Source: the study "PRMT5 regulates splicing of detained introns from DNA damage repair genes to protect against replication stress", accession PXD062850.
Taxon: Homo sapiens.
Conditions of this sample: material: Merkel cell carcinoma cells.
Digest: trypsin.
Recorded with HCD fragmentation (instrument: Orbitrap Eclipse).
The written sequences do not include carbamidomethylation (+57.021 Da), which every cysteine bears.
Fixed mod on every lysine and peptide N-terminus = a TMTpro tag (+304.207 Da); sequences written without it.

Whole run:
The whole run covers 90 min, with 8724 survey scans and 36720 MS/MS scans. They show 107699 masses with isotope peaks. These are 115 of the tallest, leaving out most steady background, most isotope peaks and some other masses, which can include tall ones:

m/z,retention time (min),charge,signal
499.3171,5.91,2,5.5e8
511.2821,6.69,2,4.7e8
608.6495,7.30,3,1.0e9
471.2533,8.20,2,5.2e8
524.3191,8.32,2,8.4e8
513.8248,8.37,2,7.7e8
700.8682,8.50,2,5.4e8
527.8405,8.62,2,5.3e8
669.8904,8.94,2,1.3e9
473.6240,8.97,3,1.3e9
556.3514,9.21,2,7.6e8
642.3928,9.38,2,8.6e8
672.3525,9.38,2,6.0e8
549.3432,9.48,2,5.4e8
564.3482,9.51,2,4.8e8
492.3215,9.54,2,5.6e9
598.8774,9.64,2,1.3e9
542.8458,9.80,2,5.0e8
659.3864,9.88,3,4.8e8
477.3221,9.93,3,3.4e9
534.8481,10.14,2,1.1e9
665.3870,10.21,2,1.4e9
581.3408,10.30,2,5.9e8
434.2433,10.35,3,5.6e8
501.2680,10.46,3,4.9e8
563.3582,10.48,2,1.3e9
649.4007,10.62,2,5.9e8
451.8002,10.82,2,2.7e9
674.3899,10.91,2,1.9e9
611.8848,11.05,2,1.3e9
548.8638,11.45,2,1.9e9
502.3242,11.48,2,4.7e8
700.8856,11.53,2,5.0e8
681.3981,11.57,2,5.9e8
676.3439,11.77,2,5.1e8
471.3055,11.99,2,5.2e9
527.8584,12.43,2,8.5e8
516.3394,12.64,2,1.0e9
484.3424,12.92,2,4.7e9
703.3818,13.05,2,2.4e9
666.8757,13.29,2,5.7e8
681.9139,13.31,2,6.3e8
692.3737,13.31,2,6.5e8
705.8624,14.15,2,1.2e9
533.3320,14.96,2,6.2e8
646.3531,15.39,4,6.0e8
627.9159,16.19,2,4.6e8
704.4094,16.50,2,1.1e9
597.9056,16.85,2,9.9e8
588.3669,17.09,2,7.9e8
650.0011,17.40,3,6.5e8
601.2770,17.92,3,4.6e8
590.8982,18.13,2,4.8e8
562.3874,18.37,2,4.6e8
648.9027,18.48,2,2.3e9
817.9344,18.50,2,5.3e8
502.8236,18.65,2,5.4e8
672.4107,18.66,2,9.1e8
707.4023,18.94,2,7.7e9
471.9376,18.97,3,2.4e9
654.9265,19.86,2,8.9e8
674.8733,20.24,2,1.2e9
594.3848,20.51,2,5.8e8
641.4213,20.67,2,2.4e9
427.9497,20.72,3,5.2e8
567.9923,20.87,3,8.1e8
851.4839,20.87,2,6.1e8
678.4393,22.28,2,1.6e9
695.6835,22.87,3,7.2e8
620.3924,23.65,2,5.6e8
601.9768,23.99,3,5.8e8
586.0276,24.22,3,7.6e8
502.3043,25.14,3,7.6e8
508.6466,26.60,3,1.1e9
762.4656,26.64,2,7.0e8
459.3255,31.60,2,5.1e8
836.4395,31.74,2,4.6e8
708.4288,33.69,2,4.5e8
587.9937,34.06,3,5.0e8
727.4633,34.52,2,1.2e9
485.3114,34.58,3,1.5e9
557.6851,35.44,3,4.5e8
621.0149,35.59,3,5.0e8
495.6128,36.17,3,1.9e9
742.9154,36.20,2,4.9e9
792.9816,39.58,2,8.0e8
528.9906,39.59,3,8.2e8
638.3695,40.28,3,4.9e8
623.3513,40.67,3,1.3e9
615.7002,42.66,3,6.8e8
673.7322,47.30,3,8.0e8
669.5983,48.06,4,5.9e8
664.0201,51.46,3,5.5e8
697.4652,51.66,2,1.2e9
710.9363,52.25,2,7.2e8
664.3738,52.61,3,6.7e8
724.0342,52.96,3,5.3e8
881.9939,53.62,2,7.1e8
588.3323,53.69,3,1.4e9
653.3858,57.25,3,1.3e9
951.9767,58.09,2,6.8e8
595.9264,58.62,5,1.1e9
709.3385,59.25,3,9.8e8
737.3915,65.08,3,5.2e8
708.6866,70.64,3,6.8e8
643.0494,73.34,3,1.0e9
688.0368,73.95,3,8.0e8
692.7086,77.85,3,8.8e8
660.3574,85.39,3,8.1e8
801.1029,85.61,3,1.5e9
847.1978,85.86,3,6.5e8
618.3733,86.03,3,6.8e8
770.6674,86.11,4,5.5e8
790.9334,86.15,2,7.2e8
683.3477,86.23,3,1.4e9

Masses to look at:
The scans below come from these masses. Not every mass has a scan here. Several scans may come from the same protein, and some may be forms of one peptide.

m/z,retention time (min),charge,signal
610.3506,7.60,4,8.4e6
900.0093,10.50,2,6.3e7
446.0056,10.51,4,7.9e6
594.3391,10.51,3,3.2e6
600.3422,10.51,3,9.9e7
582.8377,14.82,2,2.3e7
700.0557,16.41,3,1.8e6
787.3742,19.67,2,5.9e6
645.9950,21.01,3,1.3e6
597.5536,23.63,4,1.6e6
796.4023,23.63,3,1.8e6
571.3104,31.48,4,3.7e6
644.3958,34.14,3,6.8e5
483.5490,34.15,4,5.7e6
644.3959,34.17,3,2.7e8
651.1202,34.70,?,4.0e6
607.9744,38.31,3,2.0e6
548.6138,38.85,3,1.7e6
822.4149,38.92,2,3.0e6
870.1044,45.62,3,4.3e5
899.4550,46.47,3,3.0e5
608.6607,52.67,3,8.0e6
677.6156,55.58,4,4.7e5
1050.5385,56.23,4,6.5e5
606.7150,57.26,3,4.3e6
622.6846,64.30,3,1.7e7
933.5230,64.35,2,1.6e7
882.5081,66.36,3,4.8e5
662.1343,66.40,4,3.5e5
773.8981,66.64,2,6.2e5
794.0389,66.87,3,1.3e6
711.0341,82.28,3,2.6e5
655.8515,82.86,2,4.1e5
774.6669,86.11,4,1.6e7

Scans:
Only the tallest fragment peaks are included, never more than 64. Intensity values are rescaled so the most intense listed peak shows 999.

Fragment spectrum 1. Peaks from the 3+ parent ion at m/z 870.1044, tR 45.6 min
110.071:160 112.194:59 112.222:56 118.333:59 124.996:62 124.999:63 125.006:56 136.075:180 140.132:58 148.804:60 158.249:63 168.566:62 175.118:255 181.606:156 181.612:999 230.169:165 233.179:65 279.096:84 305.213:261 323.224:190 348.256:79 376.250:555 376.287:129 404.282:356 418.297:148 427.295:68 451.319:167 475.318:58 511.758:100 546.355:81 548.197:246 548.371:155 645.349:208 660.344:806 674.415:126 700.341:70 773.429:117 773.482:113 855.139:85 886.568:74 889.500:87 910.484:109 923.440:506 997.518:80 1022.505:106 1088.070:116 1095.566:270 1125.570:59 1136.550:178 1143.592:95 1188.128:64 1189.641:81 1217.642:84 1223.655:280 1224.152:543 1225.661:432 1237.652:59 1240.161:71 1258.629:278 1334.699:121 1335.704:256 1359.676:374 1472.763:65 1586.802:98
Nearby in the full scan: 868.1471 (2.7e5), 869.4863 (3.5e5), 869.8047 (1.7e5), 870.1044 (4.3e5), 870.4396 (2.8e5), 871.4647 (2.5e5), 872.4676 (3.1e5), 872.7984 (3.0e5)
Peak annotations: 110.071: imm. H | 136.075: imm. Y | 175.118: y1 | 305.213: tag ion | 348.256: a1 | 376.250: b1 | 548.197: int. PGDYD | 645.349: b4 | 660.344: y6 | 773.429: y7 | 910.484: y8 | 923.440: b6 | 1022.505: b7 | 1095.566: y11 | 1136.550: b8 | 1258.629: y12 | 1359.676: y13 | 1472.763: y14 | 1586.802: y15
Best match: APGDYDVNITYGGAHIPGSPFR [very high, 99%]

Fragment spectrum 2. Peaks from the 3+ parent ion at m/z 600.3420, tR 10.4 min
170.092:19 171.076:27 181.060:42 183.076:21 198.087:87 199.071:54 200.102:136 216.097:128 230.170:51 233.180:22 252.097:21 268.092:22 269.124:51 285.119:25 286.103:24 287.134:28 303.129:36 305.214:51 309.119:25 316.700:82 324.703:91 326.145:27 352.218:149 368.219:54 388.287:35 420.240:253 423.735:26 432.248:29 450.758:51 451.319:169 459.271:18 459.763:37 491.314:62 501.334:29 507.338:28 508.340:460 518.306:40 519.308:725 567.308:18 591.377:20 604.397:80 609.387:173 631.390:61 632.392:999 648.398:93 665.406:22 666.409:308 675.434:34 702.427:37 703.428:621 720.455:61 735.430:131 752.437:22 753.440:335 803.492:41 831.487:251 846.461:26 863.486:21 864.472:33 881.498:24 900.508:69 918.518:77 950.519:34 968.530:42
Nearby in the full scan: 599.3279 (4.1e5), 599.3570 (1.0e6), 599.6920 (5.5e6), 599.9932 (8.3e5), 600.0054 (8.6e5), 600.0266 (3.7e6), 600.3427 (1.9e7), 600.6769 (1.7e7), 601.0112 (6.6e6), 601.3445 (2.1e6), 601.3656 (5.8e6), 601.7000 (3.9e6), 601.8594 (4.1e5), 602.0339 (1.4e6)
Peak annotations: 198.087: int. QS-H2O | 200.102: int. AQ | 216.097: int. QS | 269.124: int. AQS-H2O | 285.119: int. SQS-H2O | 287.134: int. AQS | 303.129: int. SQS | 305.214: tag ion | 324.703: y4-H2O^2 | 368.219: y5-H2O^2 | 420.240: b1 | 432.248: y6-H2O^2 | 451.319: y1 | 491.314: a2 | 508.340: y2 | 519.308: b2 | 591.377: y3-H2O | 604.397: a3 | 609.387: y3 | 632.392: b3 | 648.398: y4-H2O | 666.409: y4 | 675.434: a4 | 703.428: b4 | 735.430: y5-H2O | 753.440: y5 | 803.492: a5 | 831.487: b5 | 863.486: y6-H2O | 864.472: y6-NH3 | 881.498: y6 | 900.508: b6-H2O | 918.518: b6 | 950.519: y7-H2O | 968.530: y7
Best match: DVIAQSQSGTGK [very high, 99%]

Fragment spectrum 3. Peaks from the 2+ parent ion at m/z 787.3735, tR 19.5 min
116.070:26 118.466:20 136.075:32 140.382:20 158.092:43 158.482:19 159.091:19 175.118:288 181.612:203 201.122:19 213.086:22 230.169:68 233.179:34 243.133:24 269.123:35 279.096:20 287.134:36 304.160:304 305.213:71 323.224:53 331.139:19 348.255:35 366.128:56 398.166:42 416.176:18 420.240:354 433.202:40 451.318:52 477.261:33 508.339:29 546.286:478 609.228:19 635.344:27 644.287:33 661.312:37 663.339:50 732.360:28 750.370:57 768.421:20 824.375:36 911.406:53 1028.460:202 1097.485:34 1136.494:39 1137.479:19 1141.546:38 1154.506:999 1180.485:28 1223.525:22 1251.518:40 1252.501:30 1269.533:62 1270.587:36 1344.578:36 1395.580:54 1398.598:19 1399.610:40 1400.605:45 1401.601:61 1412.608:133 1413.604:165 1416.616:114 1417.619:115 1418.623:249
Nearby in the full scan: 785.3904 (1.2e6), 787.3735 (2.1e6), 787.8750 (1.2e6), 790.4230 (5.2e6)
Peak annotations: 136.075: imm. Y | 158.092: y1-NH3 | 159.091: imm. W | 175.118: y1 | 243.133: int. IE | 279.096: int. YD | 287.134: y2-NH3 | 304.160: y2 | 305.213: tag ion | 331.139: int. GWS | 366.128: int. SYD | 416.176: y3-NH3 | 420.240: b1 | 433.202: y3 | 477.261: b2 | 546.286: y4 | 635.344: a3 | 644.287: y5-NH3 | 661.312: y5 | 663.339: b3 | 732.360: b4-H2O | 750.370: b4 | 824.375: y6 | 911.406: y7 | 1028.460: b6 | 1097.485: y8 | 1136.494: y9-H2O | 1137.479: y9-NH3 | 1141.546: b7 | 1154.506: y9 | 1270.587: b8
Best match: N[+0.9840]GWSYDIEER [very high, 99%]

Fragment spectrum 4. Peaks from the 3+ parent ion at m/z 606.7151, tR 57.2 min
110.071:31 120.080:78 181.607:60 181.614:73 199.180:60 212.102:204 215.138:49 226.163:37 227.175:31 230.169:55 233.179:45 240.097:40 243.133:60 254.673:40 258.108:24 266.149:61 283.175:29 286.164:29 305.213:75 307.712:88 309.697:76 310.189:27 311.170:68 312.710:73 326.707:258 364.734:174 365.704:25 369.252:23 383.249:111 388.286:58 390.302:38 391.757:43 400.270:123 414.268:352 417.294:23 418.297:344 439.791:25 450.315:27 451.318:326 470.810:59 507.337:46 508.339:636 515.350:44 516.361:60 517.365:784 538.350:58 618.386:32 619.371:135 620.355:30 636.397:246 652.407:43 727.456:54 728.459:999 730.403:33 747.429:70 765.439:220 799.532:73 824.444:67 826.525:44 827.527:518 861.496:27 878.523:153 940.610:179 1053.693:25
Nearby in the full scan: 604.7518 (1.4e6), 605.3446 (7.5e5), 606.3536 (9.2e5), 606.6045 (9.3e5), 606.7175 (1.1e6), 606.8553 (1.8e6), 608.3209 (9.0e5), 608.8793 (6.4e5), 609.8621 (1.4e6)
Peak annotations: 199.180: int. LL-CO | 212.102: int. PN | 215.138: int. LE-CO | 226.163: y1^2 | 227.175: int. LL | 240.097: int. EQ-H2O | 243.133: int. LE | 254.673: y2^2 | 258.108: int. EQ | 305.213: tag ion | 310.189: y3-NH3^2 | 311.170: int. VPN | 390.302: a1 | 418.297: b1 | 451.318: y1 | 508.339: y2 | 517.365: b2 | 618.386: y3-H2O | 619.371: y3-NH3 | 636.397: y3 | 728.459: b4 | 747.429: y4-H2O | 765.439: y4 | 799.532: a5 | 827.527: b5 | 861.496: y5-NH3 | 878.523: y5 | 940.610: b6 | 1053.693: b7
Best match: IVPNVLLEQGK [very high, 99%]

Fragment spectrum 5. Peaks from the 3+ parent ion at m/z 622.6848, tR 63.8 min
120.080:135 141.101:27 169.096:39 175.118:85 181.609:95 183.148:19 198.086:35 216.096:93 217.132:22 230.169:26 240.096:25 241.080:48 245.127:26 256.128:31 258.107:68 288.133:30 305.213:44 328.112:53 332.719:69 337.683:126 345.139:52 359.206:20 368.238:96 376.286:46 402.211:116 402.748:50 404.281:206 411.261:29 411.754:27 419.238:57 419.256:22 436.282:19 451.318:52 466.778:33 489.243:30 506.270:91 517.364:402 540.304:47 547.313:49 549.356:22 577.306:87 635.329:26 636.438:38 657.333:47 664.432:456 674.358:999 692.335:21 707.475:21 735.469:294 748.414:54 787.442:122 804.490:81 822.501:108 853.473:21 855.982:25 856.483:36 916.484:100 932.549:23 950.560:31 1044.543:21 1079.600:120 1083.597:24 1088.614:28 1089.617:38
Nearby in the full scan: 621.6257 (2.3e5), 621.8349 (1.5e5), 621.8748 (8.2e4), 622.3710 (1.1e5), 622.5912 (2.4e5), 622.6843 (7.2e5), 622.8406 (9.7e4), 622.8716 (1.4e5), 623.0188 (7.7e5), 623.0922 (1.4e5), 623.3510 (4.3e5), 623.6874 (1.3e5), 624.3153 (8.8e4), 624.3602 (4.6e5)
Peak annotations: 120.080: imm. F | 141.101: int. PA-CO | 169.096: int. PA | 175.118: y1 | 198.086: int. SQ-H2O | 216.096: int. SQ | 240.096: int. QE-H2O | 245.127: y4-NH3^2 | 256.128: int. PAS | 258.107: int. QE | 305.213: tag ion | 337.683: y6^2 | 345.139: int. SQE | 376.286: a1 | 402.211: y3-NH3 | 404.281: b1 | 419.238: y3 | 489.243: y4-NH3 | 506.270: y4 | 517.364: b2 | 577.306: y5 | 636.438: a3 | 657.333: y6-NH3 | 664.432: b3 | 674.358: y6 | 707.475: a4 | 735.469: b4 | 787.442: y7 | 804.490: b5-H2O | 822.501: b5 | 916.484: y8 | 932.549: b6-H2O | 950.560: b6 | 1044.543: y9 | 1079.600: b7
Best match: VLFASQEIPASPFR [very high, 99%]

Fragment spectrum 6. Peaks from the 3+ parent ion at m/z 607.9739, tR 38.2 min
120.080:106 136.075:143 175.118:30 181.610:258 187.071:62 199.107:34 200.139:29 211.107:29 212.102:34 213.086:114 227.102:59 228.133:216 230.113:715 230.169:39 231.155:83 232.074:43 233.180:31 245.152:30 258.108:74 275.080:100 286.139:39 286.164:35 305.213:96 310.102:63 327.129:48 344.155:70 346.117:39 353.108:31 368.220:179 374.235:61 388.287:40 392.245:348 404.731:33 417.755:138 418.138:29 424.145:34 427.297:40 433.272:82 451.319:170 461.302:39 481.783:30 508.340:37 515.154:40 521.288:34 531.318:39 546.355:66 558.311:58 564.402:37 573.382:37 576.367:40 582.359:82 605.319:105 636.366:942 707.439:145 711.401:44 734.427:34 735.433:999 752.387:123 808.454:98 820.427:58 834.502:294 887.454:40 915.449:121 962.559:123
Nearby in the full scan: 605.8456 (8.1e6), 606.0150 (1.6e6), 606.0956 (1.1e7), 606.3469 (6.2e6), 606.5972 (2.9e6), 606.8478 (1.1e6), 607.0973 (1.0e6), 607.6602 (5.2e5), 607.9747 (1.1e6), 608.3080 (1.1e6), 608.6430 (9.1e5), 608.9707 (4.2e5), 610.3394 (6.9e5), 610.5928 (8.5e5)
Peak annotations: 120.080: imm. F | 187.071: int. GE | 200.139: int. VQ-CO | 212.102: y2-H2O | 213.086: y2-NH3 | 228.133: int. VQ | 230.113: y2 | 232.074: int. AC | 258.108: int. GEA | 275.080: int. CN | 286.139: int. VGE | 305.213: tag ion | 327.129: y3-NH3 | 344.155: y3 | 346.117: int. ACN | 392.245: b1 | 418.138: int. GEAC | 461.302: a2 | 636.366: b3 | 707.439: a4 | 735.433: b4 | 834.502: b5 | 962.559: b6
Best match: SPFVVQVGEACNPN [very high, 99%]

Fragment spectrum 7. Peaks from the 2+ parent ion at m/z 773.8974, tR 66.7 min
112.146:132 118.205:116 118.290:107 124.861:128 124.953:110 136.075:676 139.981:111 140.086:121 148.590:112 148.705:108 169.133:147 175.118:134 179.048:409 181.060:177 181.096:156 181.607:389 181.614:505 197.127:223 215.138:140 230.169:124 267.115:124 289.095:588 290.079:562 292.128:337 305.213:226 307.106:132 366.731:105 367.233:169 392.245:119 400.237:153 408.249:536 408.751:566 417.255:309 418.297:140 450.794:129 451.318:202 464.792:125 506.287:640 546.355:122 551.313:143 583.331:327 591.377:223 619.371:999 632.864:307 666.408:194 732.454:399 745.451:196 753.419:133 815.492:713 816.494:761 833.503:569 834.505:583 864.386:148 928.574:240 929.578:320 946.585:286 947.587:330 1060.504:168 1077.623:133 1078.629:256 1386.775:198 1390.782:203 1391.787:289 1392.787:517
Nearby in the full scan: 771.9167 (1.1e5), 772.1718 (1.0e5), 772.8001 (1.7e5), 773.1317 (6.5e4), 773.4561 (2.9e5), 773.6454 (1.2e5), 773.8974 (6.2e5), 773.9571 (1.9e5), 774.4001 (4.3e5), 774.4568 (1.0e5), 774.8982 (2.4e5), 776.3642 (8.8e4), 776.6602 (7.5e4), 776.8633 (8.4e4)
Peak annotations: 136.075: imm. Y | 179.048: y1 | 289.095: y2-H2O | 290.079: y2-NH3 | 305.213: tag ion | 307.106: y2 | 392.245: b1 | 506.287: b2 | 591.377: a3 | 619.371: b3 | 732.454: b4 | 815.492: b5-H2O | 833.503: b5 | 834.505: b5 isotope | 928.574: b6-H2O | 946.585: b6 | 947.587: b6 isotope | 1077.623: b7
Best match: SNILTLMYQC [very high, 99%]

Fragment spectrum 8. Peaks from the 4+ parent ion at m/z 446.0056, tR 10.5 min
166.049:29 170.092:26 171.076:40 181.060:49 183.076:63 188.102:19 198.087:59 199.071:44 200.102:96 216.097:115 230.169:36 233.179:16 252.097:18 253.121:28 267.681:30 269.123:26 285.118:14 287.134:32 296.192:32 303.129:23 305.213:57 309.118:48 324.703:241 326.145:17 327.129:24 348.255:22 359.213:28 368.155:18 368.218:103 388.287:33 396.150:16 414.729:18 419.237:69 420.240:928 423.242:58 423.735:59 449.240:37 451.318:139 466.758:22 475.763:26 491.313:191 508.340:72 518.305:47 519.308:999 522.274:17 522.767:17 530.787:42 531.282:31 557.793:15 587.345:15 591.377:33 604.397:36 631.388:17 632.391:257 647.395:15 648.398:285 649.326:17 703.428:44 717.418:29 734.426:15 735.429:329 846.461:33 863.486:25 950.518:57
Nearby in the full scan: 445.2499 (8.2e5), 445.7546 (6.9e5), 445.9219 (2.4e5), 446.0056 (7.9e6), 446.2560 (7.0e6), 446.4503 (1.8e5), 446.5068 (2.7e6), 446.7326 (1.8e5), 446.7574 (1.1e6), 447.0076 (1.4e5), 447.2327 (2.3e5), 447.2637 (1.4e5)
Against scan 2, the neutral mass is about 18.01 Da lighter. Recurring here: scan 2's b1, b2, b3, b4, y1 and y2. Shifted by that mass: scan 2's y3 to 591.377, y4 to 648.398, y5 to 735.429, y6 to 863.486, y7 to 950.518.
Peak annotations: 188.102: int. QS-CO | 198.087: int. GT[-18.0106]G | 200.102: int. AQ | 216.097: int. QS | 269.123: int. AQS-H2O | 285.118: int. SGT[-18.0106]G | 287.134: int. AQS | 296.192: y3^2 | 303.129: int. SQS | 305.213: tag ion | 324.703: y4^2 | 359.213: y5-H2O^2 | 368.218: y5^2 | 420.240: b1 | 423.242: y6-H2O^2 | 423.735: y6-NH3^2 | 451.318: y1 | 466.758: y7-H2O^2 | 475.763: y7^2 | 491.313: a2 | 508.340: y2 | 519.308: b2 | 530.787: y8-H2O^2 | 531.282: y8-NH3^2 | 591.377: y3 | 604.397: a3 | 632.391: b3 | 648.398: y4 | 703.428: b4 | 717.418: y5-H2O | 735.429: y5 | 846.461: y6-NH3 | 863.486: y6 | 950.518: y7
Best match: DVIAQSQSGT[-18.0106]GK [high, 90%]

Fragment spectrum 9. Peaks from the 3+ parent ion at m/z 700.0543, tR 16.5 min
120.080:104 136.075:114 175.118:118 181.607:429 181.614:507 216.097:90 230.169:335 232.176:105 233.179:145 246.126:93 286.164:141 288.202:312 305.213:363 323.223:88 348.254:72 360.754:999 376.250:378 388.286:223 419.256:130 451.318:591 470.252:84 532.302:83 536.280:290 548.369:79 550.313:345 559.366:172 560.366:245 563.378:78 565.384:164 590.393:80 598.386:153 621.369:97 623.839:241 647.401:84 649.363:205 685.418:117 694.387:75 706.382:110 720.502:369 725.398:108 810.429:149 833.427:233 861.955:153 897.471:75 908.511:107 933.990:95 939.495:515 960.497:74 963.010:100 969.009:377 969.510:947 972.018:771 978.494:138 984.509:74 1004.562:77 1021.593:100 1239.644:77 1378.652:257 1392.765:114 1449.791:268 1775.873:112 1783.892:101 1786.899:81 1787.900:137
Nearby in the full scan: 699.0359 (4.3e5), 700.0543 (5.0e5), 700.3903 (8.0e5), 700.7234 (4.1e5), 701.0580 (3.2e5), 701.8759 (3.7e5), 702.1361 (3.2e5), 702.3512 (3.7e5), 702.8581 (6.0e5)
Peak annotations: 216.097: int. GGT | 305.213: tag ion | 348.254: a1 | 360.754: y3^2 | 376.250: b1 | 451.318: y1 | 536.280: b2 | 590.393: y2-NH3 | 621.369: a3 | 649.363: b3 | 706.382: b4 | 720.502: y3 | 725.398: y11^2 | 861.955: y13^2 | 978.494: b7 | 1004.562: y6-NH3 | 1021.593: y6 | 1378.652: b11 | 1392.765: y10 | 1449.791: y11
Best match: ACIGGTNVGEDIRK [very high, 99%]

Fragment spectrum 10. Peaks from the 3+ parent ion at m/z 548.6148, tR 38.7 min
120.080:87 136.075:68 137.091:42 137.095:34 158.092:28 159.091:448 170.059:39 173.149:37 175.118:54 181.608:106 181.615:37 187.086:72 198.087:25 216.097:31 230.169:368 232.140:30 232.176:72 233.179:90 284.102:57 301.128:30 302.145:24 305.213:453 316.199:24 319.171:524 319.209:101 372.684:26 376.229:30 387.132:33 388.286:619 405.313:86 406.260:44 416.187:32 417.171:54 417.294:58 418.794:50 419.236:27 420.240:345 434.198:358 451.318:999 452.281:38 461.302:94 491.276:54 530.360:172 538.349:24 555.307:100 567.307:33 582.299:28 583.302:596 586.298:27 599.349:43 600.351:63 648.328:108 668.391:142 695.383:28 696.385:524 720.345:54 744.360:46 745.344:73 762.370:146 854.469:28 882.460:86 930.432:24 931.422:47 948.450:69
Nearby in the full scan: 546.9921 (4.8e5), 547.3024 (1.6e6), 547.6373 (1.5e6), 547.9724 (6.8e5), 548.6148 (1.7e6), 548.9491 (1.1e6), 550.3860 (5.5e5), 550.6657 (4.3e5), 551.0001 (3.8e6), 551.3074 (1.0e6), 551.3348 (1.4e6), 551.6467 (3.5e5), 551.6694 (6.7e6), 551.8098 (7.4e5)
Peak annotations: 136.075: imm. Y | 158.092: y1-NH3 | 159.091: imm. W | 175.118: y1 | 198.087: int. NT-H2O | 216.097: int. NT | 232.140: y2 | 301.128: int. WN | 302.145: y3-NH3 | 305.213: tag ion | 319.171: y3 | 372.684: y7-H2O^2 | 416.187: y4-H2O | 417.171: y4-NH3 | 420.240: b1 | 434.198: y4 | 555.307: a2 | 583.302: b2 | 648.328: y6 | 668.391: a3 | 696.385: b3 | 744.360: y7-H2O | 745.344: y7-NH3 | 762.370: y7 | 854.469: a4 | 882.460: b4 | 930.432: y8-H2O | 931.422: y8-NH3 | 948.450: y8
Best match: DYIWNTLN[+0.9840]SGR [very high, 99%]

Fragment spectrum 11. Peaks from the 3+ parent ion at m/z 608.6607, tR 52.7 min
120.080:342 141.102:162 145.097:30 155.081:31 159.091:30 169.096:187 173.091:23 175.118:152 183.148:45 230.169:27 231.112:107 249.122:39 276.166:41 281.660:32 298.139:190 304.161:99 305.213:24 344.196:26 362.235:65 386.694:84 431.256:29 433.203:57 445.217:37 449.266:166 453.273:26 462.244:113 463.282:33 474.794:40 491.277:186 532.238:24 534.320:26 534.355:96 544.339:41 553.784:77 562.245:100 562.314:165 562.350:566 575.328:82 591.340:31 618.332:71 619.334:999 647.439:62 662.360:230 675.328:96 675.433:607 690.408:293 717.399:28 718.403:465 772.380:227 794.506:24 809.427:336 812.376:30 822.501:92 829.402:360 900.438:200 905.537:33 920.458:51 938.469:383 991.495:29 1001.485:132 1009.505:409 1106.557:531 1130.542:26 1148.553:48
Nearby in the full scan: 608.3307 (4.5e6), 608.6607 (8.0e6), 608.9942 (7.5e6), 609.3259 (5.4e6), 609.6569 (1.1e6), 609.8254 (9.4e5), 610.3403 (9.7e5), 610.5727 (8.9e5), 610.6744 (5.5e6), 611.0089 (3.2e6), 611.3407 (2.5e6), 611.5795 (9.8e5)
Peak annotations: 120.080: imm. F | 141.102: int. PA-CO | 159.091: imm. W | 169.096: int. PA | 175.118: y1 | 276.166: y2 | 298.139: int. PAE | 305.213: tag ion | 362.235: b1 | 445.217: y3-NH3 | 462.244: y3 | 463.282: a2 | 491.277: b2 | 532.238: int. PAEFS | 534.320: a3 | 553.784: y9^2 | 562.314: b3 | 575.328: y4 | 591.340: a4 | 619.334: b4 | 662.360: y5 | 690.408: a5 | 718.403: b5 | 809.427: y6 | 920.458: y7-H2O | 938.469: y7 | 991.495: y8-H2O | 1009.505: y8 | 1106.557: y9
Best match: GEAGVPAEFSIWTR [high, 90%]

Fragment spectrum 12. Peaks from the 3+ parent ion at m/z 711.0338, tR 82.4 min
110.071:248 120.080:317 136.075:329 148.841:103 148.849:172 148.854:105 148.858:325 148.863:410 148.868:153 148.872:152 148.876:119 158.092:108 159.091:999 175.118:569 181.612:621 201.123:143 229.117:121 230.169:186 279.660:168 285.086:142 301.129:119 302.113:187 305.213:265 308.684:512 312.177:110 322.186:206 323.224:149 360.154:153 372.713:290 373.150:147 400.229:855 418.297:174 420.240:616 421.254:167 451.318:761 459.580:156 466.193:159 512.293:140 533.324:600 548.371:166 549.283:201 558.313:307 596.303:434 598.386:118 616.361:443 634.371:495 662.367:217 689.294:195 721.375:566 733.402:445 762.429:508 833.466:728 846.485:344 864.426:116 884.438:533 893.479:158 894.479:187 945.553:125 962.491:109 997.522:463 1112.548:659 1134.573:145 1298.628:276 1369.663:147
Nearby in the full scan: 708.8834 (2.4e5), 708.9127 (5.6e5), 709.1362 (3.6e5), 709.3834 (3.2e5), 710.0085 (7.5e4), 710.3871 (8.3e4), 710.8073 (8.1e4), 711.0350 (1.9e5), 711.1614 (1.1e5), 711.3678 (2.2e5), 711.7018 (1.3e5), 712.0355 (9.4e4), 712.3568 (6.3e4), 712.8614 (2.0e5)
Peak annotations: 110.071: imm. H | 120.080: imm. F | 136.075: imm. Y | 158.092: y1-NH3 | 159.091: imm. W | 175.118: y1 | 201.123: int. DL-CO | 229.117: int. DL | 279.660: y4^2 | 301.129: int. YH | 302.113: int. WD | 305.213: tag ion | 322.186: y2 | 373.150: int. AWD | 420.240: b1 | 421.254: y3 | 533.324: b2 | 558.313: y4 | 616.361: b3-H2O | 634.371: b3 | 721.375: y5 | 762.429: b4 | 833.466: b5 | 884.438: y6 | 997.522: y7 | 1112.548: y8 | 1134.573: b7 | 1298.628: y9 | 1369.663: y10
Best match: DLTQAWDLYYHVFR [very high, 99%]

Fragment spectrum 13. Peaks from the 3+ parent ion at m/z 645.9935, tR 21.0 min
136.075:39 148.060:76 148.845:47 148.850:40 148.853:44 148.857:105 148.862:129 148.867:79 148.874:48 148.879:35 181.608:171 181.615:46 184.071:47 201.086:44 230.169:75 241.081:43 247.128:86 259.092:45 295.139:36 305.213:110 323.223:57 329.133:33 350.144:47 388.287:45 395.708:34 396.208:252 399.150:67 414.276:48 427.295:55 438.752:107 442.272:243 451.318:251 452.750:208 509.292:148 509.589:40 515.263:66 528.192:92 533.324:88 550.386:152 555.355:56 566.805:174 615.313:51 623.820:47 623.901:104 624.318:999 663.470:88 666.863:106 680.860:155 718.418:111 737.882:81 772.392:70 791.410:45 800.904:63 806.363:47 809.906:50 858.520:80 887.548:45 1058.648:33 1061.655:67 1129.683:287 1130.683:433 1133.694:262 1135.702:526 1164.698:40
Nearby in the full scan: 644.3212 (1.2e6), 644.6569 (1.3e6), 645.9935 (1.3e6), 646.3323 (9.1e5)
Peak annotations: 148.060: y1 | 247.128: y2 | 305.213: tag ion | 350.144: int. PHD | 396.208: b4^2 | 414.276: a1 | 442.272: b1 | 452.750: b5^2 | 509.292: b6^2 | 566.805: b7^2 | 615.313: b8-H2O^2 | 624.318: b8^2 | 680.860: b9^2 | 737.882: b10^2 | 772.392: b11-H2O^2 | 791.410: b4 | 800.904: b12-H2O^2 | 809.906: b12^2
Best match: HPHDIIDDINSGAVE [very high, 99%]

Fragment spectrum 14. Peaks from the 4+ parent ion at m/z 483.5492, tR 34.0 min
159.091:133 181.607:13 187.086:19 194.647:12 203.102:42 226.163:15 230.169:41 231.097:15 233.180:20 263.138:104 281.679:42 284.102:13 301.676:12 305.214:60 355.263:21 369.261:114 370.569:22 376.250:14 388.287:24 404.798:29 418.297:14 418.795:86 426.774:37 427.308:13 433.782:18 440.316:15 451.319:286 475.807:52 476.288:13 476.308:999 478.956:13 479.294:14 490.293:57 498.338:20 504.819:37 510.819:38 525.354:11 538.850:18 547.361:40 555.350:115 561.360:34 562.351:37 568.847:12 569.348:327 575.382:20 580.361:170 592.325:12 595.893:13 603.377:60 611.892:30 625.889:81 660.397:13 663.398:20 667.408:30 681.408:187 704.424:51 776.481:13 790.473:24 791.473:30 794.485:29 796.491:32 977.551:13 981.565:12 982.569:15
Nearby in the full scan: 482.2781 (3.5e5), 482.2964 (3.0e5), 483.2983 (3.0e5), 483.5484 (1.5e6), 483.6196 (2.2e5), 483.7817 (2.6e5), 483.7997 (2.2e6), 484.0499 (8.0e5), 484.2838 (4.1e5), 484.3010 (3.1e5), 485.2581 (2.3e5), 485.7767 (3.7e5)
Peak annotations: 159.091: imm. W | 203.102: int. TE-CO | 226.163: y1^2 | 231.097: int. TE | 281.679: y2-H2O^2 | 305.214: tag ion | 369.261: b1^2 | 418.795: b2^2 | 451.319: y1 | 476.308: b3^2 | 479.294: p-NH3^4 | 562.351: y2-H2O | 569.348: b4^2 | 580.361: y2 | 625.889: b5^2 | 663.398: y3-H2O | 667.408: b6-H2O^2 | 681.408: y3 | 776.481: y4-H2O | 794.485: y4
Best match: KVDWLTEK [very high, 99%]

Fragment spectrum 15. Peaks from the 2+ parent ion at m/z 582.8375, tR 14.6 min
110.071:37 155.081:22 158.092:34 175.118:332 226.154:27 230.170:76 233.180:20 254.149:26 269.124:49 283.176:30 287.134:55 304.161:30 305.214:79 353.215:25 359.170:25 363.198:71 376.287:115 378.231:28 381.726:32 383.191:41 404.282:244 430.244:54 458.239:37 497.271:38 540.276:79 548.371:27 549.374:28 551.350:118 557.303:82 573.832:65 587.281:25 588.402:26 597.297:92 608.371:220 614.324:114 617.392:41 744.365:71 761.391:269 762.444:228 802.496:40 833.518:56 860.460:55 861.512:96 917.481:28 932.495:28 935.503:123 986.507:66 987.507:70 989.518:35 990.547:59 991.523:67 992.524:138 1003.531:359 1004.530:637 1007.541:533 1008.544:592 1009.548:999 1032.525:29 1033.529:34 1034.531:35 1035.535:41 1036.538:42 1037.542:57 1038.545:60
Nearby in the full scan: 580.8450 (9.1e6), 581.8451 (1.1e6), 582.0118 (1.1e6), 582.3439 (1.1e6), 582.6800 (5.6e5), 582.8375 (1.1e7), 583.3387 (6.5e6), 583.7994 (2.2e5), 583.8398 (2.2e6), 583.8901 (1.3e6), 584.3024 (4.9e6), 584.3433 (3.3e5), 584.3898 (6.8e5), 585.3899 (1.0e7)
Peak annotations: 158.092: y1-NH3 | 175.118: y1 | 254.149: int. PGV | 287.134: y2-NH3 | 304.161: y2 | 305.214: tag ion | 359.170: int. FGPG | 376.287: a1 | 383.191: int. PGVE | 404.282: b1 | 540.276: y5-NH3 | 551.350: b2 | 557.303: y5 | 573.832: p-H2O^2 | 597.297: y6-NH3 | 608.371: b3 | 614.324: y6 | 744.365: y7-NH3 | 761.391: y7 | 762.444: b5 | 833.518: a6 | 861.512: b6 | 990.547: b7
Best match: VFGPGVER [very high, 99%]

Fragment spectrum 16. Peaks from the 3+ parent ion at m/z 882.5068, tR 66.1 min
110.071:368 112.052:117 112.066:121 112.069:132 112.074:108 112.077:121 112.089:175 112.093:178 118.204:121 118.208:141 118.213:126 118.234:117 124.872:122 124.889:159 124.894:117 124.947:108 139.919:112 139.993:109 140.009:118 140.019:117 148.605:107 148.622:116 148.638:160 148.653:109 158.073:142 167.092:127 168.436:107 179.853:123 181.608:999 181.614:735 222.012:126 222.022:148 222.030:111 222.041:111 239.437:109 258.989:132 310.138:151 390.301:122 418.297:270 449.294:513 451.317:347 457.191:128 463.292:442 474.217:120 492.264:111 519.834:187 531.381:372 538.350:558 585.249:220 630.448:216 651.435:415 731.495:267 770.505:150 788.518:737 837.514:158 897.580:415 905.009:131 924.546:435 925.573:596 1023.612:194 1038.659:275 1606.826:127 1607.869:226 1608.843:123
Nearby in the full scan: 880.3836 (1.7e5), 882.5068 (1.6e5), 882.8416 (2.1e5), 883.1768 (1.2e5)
Peak annotations: 110.071: imm. H | 390.301: a1 | 418.297: b1 | 451.317: y1 | 457.191: int. PTEE | 463.292: b6^2 | 519.834: b7^2 | 531.381: b2 | 538.350: y2 | 585.249: int. PTEEQ | 630.448: b3 | 651.435: y3 | 731.495: b4 | 770.505: b5-H2O | 788.518: b5 | 837.514: y4 | 897.580: a6 | 905.009: b14^2 | 924.546: y5 | 925.573: b6 | 1023.612: y6 | 1038.659: b7
Best match: LLVTGHIPTEEQVSWLSK [very high, 99%]

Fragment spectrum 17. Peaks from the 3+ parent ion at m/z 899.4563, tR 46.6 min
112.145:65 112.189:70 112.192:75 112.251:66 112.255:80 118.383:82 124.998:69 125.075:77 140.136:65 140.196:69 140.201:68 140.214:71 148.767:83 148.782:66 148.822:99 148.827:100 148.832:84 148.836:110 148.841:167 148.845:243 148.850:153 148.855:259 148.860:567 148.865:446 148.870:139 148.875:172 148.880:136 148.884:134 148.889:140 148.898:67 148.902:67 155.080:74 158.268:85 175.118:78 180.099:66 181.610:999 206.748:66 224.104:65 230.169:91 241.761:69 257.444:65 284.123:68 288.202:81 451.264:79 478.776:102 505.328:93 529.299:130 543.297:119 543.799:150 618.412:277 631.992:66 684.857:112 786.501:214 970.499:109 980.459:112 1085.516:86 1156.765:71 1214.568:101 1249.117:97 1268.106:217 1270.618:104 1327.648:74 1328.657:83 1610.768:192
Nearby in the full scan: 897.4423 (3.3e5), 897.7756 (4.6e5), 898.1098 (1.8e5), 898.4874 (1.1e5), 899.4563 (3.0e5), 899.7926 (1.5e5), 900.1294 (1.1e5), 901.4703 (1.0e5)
Peak annotations: 175.118: y1 | 288.202: y2 | 451.264: y3 | 478.776: b6^2 | 543.297: b7^2 | 543.799: b7^2 isotope | 684.857: b10^2 | 970.499: y7 | 1085.516: y8 | 1214.568: y9 | 1327.648: y10 | 1328.657: y10 isotope | 1610.768: y13
Best match: RPTPAEEPGELEDNYLEYLR selected as M+1 [high, 90%]

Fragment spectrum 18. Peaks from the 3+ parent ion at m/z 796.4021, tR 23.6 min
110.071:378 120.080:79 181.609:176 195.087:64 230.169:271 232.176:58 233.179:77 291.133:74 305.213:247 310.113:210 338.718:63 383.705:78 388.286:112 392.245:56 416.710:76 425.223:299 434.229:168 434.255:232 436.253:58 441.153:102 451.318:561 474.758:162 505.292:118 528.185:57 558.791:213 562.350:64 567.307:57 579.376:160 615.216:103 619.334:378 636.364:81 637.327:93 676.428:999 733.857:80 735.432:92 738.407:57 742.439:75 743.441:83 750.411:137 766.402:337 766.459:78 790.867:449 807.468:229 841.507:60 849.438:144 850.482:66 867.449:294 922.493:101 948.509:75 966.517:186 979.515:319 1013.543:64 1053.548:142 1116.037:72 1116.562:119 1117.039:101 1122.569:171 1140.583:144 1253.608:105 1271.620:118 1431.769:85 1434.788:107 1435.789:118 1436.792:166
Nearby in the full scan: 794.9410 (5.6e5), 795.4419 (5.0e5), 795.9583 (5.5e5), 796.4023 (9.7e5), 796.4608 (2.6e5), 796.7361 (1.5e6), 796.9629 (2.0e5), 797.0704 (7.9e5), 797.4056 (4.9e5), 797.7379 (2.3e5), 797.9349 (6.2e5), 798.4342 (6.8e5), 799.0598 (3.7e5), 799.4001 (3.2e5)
Peak annotations: 110.071: imm. H | 120.080: imm. F | 195.087: int. HG | 305.213: tag ion | 310.113: int. HGD | 338.718: y3^2 | 434.255: b1 | 441.153: int. MHGD | 451.318: y1 | 505.292: b2 | 558.791: y7^2 | 562.350: y2-NH3 | 579.376: y2 | 619.334: b3 | 676.428: y3 | 738.407: a4 | 766.402: b4 | 790.867: b12^2 | 807.468: y4 | 849.438: b5-H2O | 867.449: b5 | 922.493: y5 | 948.509: b6-H2O | 966.517: b6 | 979.515: y6 | 1053.548: b7 | 1122.569: b8-H2O | 1140.583: b8 | 1253.608: b9-H2O | 1271.620: b9
Best match: EANFTVSSMHGDMPQK [very high, 99%]

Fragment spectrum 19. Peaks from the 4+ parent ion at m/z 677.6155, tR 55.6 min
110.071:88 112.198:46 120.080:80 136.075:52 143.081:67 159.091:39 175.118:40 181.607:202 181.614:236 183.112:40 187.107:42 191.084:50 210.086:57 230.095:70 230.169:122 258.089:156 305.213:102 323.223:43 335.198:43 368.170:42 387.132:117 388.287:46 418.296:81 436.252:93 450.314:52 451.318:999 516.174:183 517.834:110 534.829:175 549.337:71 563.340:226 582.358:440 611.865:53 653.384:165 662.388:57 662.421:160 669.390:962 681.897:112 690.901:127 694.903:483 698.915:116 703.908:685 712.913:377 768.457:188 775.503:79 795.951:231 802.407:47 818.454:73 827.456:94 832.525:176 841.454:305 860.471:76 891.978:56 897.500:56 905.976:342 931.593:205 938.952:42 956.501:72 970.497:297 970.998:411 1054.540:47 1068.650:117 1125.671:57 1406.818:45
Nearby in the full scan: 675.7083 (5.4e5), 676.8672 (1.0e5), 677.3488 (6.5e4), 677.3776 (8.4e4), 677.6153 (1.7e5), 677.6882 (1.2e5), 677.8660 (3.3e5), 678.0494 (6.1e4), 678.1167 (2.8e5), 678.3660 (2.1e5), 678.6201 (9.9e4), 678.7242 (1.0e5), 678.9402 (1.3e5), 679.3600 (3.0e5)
Peak annotations: 110.071: imm. H | 187.107: int. VS | 230.095: int. PC-CO | 258.089: int. PC | 305.213: tag ion | 335.198: y3^2 | 387.132: int. PCE | 436.252: b1 | 451.318: y1 | 516.174: int. PCEE | 534.829: b7^2 | 549.337: b2 | 563.340: b8^2 | 582.358: y2 | 611.865: b9^2 | 653.384: b10-H2O^2 | 662.388: b10^2 | 662.421: b3 | 669.390: y3 | 703.908: b11-H2O^2 | 712.913: b11^2 | 768.457: y4 | 775.503: b4 | 832.525: b5 | 841.454: b13^2 | 897.500: y5 | 905.976: b14^2 | 931.593: b6 | 970.497: b15^2 | 970.998: b15^2 isotope | 1054.540: b17-H2O^2 | 1068.650: b7 | 1125.671: b8 | 1406.818: b11-H2O
Best match: MLLIGVHGPTTPCEEVSMK [very high, 99%]

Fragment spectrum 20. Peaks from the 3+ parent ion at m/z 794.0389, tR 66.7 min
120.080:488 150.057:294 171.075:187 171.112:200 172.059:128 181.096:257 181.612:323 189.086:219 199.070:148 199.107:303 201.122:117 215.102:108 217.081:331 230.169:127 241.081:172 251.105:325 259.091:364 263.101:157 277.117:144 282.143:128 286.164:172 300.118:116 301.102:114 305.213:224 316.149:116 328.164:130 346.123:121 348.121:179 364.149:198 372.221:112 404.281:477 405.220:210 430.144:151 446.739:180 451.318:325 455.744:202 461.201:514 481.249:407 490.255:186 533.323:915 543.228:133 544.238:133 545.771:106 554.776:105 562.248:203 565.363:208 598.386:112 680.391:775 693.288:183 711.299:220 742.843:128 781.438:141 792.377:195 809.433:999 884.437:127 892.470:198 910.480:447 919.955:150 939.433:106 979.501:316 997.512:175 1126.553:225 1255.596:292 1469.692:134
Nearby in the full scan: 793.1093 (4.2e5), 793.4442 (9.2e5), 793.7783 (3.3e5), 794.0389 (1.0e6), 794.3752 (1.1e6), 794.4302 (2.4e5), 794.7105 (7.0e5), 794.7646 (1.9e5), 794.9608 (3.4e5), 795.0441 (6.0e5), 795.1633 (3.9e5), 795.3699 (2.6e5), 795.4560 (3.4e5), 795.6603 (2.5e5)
Peak annotations: 120.080: imm. F | 150.057: y1 | 171.075: int. TS-H2O | 171.112: int. TP-CO | 181.096: int. TP-H2O | 189.086: int. TS | 199.070: int. SE-H2O | 199.107: int. TP | 201.122: int. VT | 215.102: int. VD | 217.081: int. SE | 241.081: int. EE-H2O | 251.105: y2 | 259.091: int. EE | 263.101: int. FD | 277.117: int. EF | 305.213: tag ion | 316.149: int. DVT | 346.123: int. SEE | 348.121: y3-H2O | 364.149: int. TFD | 404.281: b1 | 461.201: int. PTFD | 533.323: b2 | 562.248: int. PTFDT | 680.391: b3 | 693.288: y6-H2O | 711.299: y6 | 781.438: a4 | 809.433: b4 | 892.470: b5-H2O | 910.480: b5 | 979.501: b6-H2O | 997.512: b6 | 1126.553: b7 | 1255.596: b8 | 1469.692: b10
Best match: VEFETSEEVDVTPTFDTM [very high, 99%]

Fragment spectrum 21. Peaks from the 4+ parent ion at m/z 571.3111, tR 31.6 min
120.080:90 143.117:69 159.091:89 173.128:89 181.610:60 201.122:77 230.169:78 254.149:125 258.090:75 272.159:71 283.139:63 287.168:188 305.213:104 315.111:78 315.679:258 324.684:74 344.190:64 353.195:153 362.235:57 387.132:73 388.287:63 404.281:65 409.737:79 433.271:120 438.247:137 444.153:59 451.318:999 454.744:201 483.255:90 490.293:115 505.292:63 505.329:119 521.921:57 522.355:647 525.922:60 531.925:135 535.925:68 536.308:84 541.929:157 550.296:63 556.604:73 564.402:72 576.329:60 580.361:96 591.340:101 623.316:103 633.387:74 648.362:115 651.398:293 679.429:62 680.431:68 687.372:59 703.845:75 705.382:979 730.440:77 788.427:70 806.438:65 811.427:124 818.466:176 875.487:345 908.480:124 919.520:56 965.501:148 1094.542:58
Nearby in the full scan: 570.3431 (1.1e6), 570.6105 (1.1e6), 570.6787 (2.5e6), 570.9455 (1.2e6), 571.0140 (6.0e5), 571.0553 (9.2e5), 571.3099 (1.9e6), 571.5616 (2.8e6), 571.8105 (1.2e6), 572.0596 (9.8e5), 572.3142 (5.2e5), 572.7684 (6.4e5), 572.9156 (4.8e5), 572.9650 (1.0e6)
Peak annotations: 173.128: int. TV-CO | 201.122: int. TV | 254.149: int. GLT-H2O | 258.090: int. PC | 272.159: int. GLT | 305.213: tag ion | 315.111: int. GPC | 362.235: b1 | 387.132: int. PCE | 433.271: b2 | 444.153: int. EGPC | 451.318: y1 | 454.744: y5^2 | 483.255: y6^2 | 490.293: b3 | 505.329: y2-NH3 | 522.355: y2 | 591.340: b4 | 633.387: y3-H2O | 648.362: b5 | 651.398: y3 | 687.372: b6-H2O | 705.382: b6 | 811.427: y4 | 818.466: b7 | 875.487: b8 | 908.480: y5 | 965.501: y6 | 1094.542: y7
Best match: GAGTGGLGLTVEGPCEAK [very high, 99%]

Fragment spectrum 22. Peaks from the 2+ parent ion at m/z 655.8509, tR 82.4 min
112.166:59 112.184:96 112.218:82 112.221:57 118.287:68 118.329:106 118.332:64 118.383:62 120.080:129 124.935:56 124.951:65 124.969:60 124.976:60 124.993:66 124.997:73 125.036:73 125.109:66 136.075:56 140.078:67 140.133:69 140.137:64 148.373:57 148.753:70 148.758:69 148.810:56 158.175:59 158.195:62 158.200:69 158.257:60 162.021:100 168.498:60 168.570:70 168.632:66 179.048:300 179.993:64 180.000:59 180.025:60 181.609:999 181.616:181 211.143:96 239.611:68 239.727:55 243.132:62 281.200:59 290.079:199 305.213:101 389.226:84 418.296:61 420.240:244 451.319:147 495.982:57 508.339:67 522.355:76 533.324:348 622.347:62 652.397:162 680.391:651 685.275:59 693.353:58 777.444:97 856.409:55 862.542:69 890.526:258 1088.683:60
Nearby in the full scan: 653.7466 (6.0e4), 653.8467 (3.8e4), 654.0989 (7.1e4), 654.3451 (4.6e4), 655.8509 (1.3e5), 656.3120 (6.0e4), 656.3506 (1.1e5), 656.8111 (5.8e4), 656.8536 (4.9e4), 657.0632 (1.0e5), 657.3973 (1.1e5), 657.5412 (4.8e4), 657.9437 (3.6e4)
Peak annotations: 120.080: imm. F | 179.048: y1 | 290.079: y2-H2O | 305.213: tag ion | 420.240: b1 | 533.324: b2 | 652.397: a3 | 680.391: b3 | 777.444: b4 | 890.526: b5
Best match: DLFPLLEC [very high, 99%]

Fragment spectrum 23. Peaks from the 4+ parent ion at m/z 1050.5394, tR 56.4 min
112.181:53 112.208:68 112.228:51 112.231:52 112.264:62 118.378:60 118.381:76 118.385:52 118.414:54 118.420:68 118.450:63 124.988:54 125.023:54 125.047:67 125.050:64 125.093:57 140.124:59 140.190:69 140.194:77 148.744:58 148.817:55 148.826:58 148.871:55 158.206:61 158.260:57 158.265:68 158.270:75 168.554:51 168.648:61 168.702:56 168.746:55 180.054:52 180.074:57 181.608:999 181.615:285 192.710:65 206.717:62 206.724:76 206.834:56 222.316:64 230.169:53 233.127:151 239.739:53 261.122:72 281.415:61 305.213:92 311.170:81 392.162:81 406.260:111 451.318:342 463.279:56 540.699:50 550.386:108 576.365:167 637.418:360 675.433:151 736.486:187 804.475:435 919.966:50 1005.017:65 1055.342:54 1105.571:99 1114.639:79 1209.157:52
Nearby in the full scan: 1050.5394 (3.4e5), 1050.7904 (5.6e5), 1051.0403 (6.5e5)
Peak annotations: 305.213: tag ion | 311.170: int. PVN | 392.162: int. PYM | 406.260: b1 | 451.318: y1 | 463.279: b2 | 550.386: y2 | 576.365: b3 | 637.418: y3 | 675.433: b4 | 736.486: y4 | 804.475: b5 | 1005.017: b17^2 | 1114.639: b8
Best match: TGLVEPVNVVDNGDGTHTVTYTPSQEGPYMVSVK [high, 90%]

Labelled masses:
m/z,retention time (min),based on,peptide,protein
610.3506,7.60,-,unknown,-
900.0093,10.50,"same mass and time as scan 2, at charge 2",DVIAQSQSGTGK,EIF4A3
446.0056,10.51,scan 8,DVIAQSQSGT[-18.0106]GK,EIF4A3
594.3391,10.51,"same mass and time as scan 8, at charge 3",DVIAQSQSGT[-18.0106]GK,EIF4A3
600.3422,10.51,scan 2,DVIAQSQSGTGK,EIF4A3
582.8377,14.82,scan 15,VFGPGVER,FLNB
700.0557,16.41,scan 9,ACIGGTNVGEDIRK,EIF4A3
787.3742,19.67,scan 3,N[+0.9840]GWSYDIEER,NDUFS4
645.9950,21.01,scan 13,HPHDIIDDINSGAVE,RPL12
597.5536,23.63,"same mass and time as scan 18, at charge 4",EANFTVSSMHGDMPQK,EIF4A3
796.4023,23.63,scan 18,EANFTVSSMHGDMPQK,EIF4A3
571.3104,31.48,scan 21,GAGTGGLGLTVEGPCEAK,FLNB (or a close relative)
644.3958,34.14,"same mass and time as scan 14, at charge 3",KVDWLTEK,EIF4A3 (or a close relative)
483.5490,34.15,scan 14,KVDWLTEK,EIF4A3 (or a close relative)
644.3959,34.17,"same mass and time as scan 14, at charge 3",KVDWLTEK,EIF4A3 (or a close relative)
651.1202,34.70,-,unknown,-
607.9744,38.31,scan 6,SPFVVQVGEACNPN,FLNB
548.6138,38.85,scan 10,DYIWNTLN[+0.9840]SGR,CS
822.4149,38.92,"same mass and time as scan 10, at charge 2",DYIWNTLN[+0.9840]SGR,CS
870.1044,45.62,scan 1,APGDYDVNITYGGAHIPGSPFR,FLNB
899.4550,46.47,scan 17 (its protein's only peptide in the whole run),RPTPAEEPGELEDNYLEYLR selected as M+1,FHIP1B (rests on one peptide)
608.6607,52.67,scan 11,GEAGVPAEFSIWTR,FLNB
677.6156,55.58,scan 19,MLLIGVHGPTTPCEEVSMK,FLNB
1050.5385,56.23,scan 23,TGLVEPVNVVDNGDGTHTVTYTPSQEGPYMVSVK,a variant or close relative of FLNB
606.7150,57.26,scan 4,IVPNVLLEQGK,CS
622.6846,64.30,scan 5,VLFASQEIPASPFR,FLNB
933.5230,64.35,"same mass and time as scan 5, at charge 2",VLFASQEIPASPFR,FLNB
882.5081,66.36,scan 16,LLVTGHIPTEEQVSWLSK,CS
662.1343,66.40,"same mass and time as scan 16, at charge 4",LLVTGHIPTEEQVSWLSK,CS
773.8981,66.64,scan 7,SNILTLMYQC,TNPO1
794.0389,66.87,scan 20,VEFETSEEVDVTPTFDTM,EIF4A3
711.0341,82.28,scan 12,DLTQAWDLYYHVFR,MTOR
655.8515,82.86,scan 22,DLFPLLEC,TNPO1 (or a close relative)
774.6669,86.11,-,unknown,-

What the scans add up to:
- Scans 1, 5, 6, 11, 15, 19, 21 and 23: 8 peptides of Filamin-B (FLNB, O75369) or of its close relatives.
- Scans 2, 8, 9, 14, 18 and 20: 5 peptides of Eukaryotic initiation factor 4A-III (EIF4A3, P38919). These scans cover residues 26-43, 77-88, 139-152, 289-296 and 299-314 of its 411 residues. 1 of the peptides could also come from a close relative.
- Scans 4, 10 and 16: 3 peptides of Citrate synthase, mitochondrial (CS, O75390). These scans cover residues 122-139, 330-340 and 383-393 of its 466 residues.
- Scans 7 and 22: 2 peptides of Transportin-1 (TNPO1, Q92973). These scans cover residues 590-597 and 674-683 of its 898 residues. 1 of the peptides could also come from a close relative.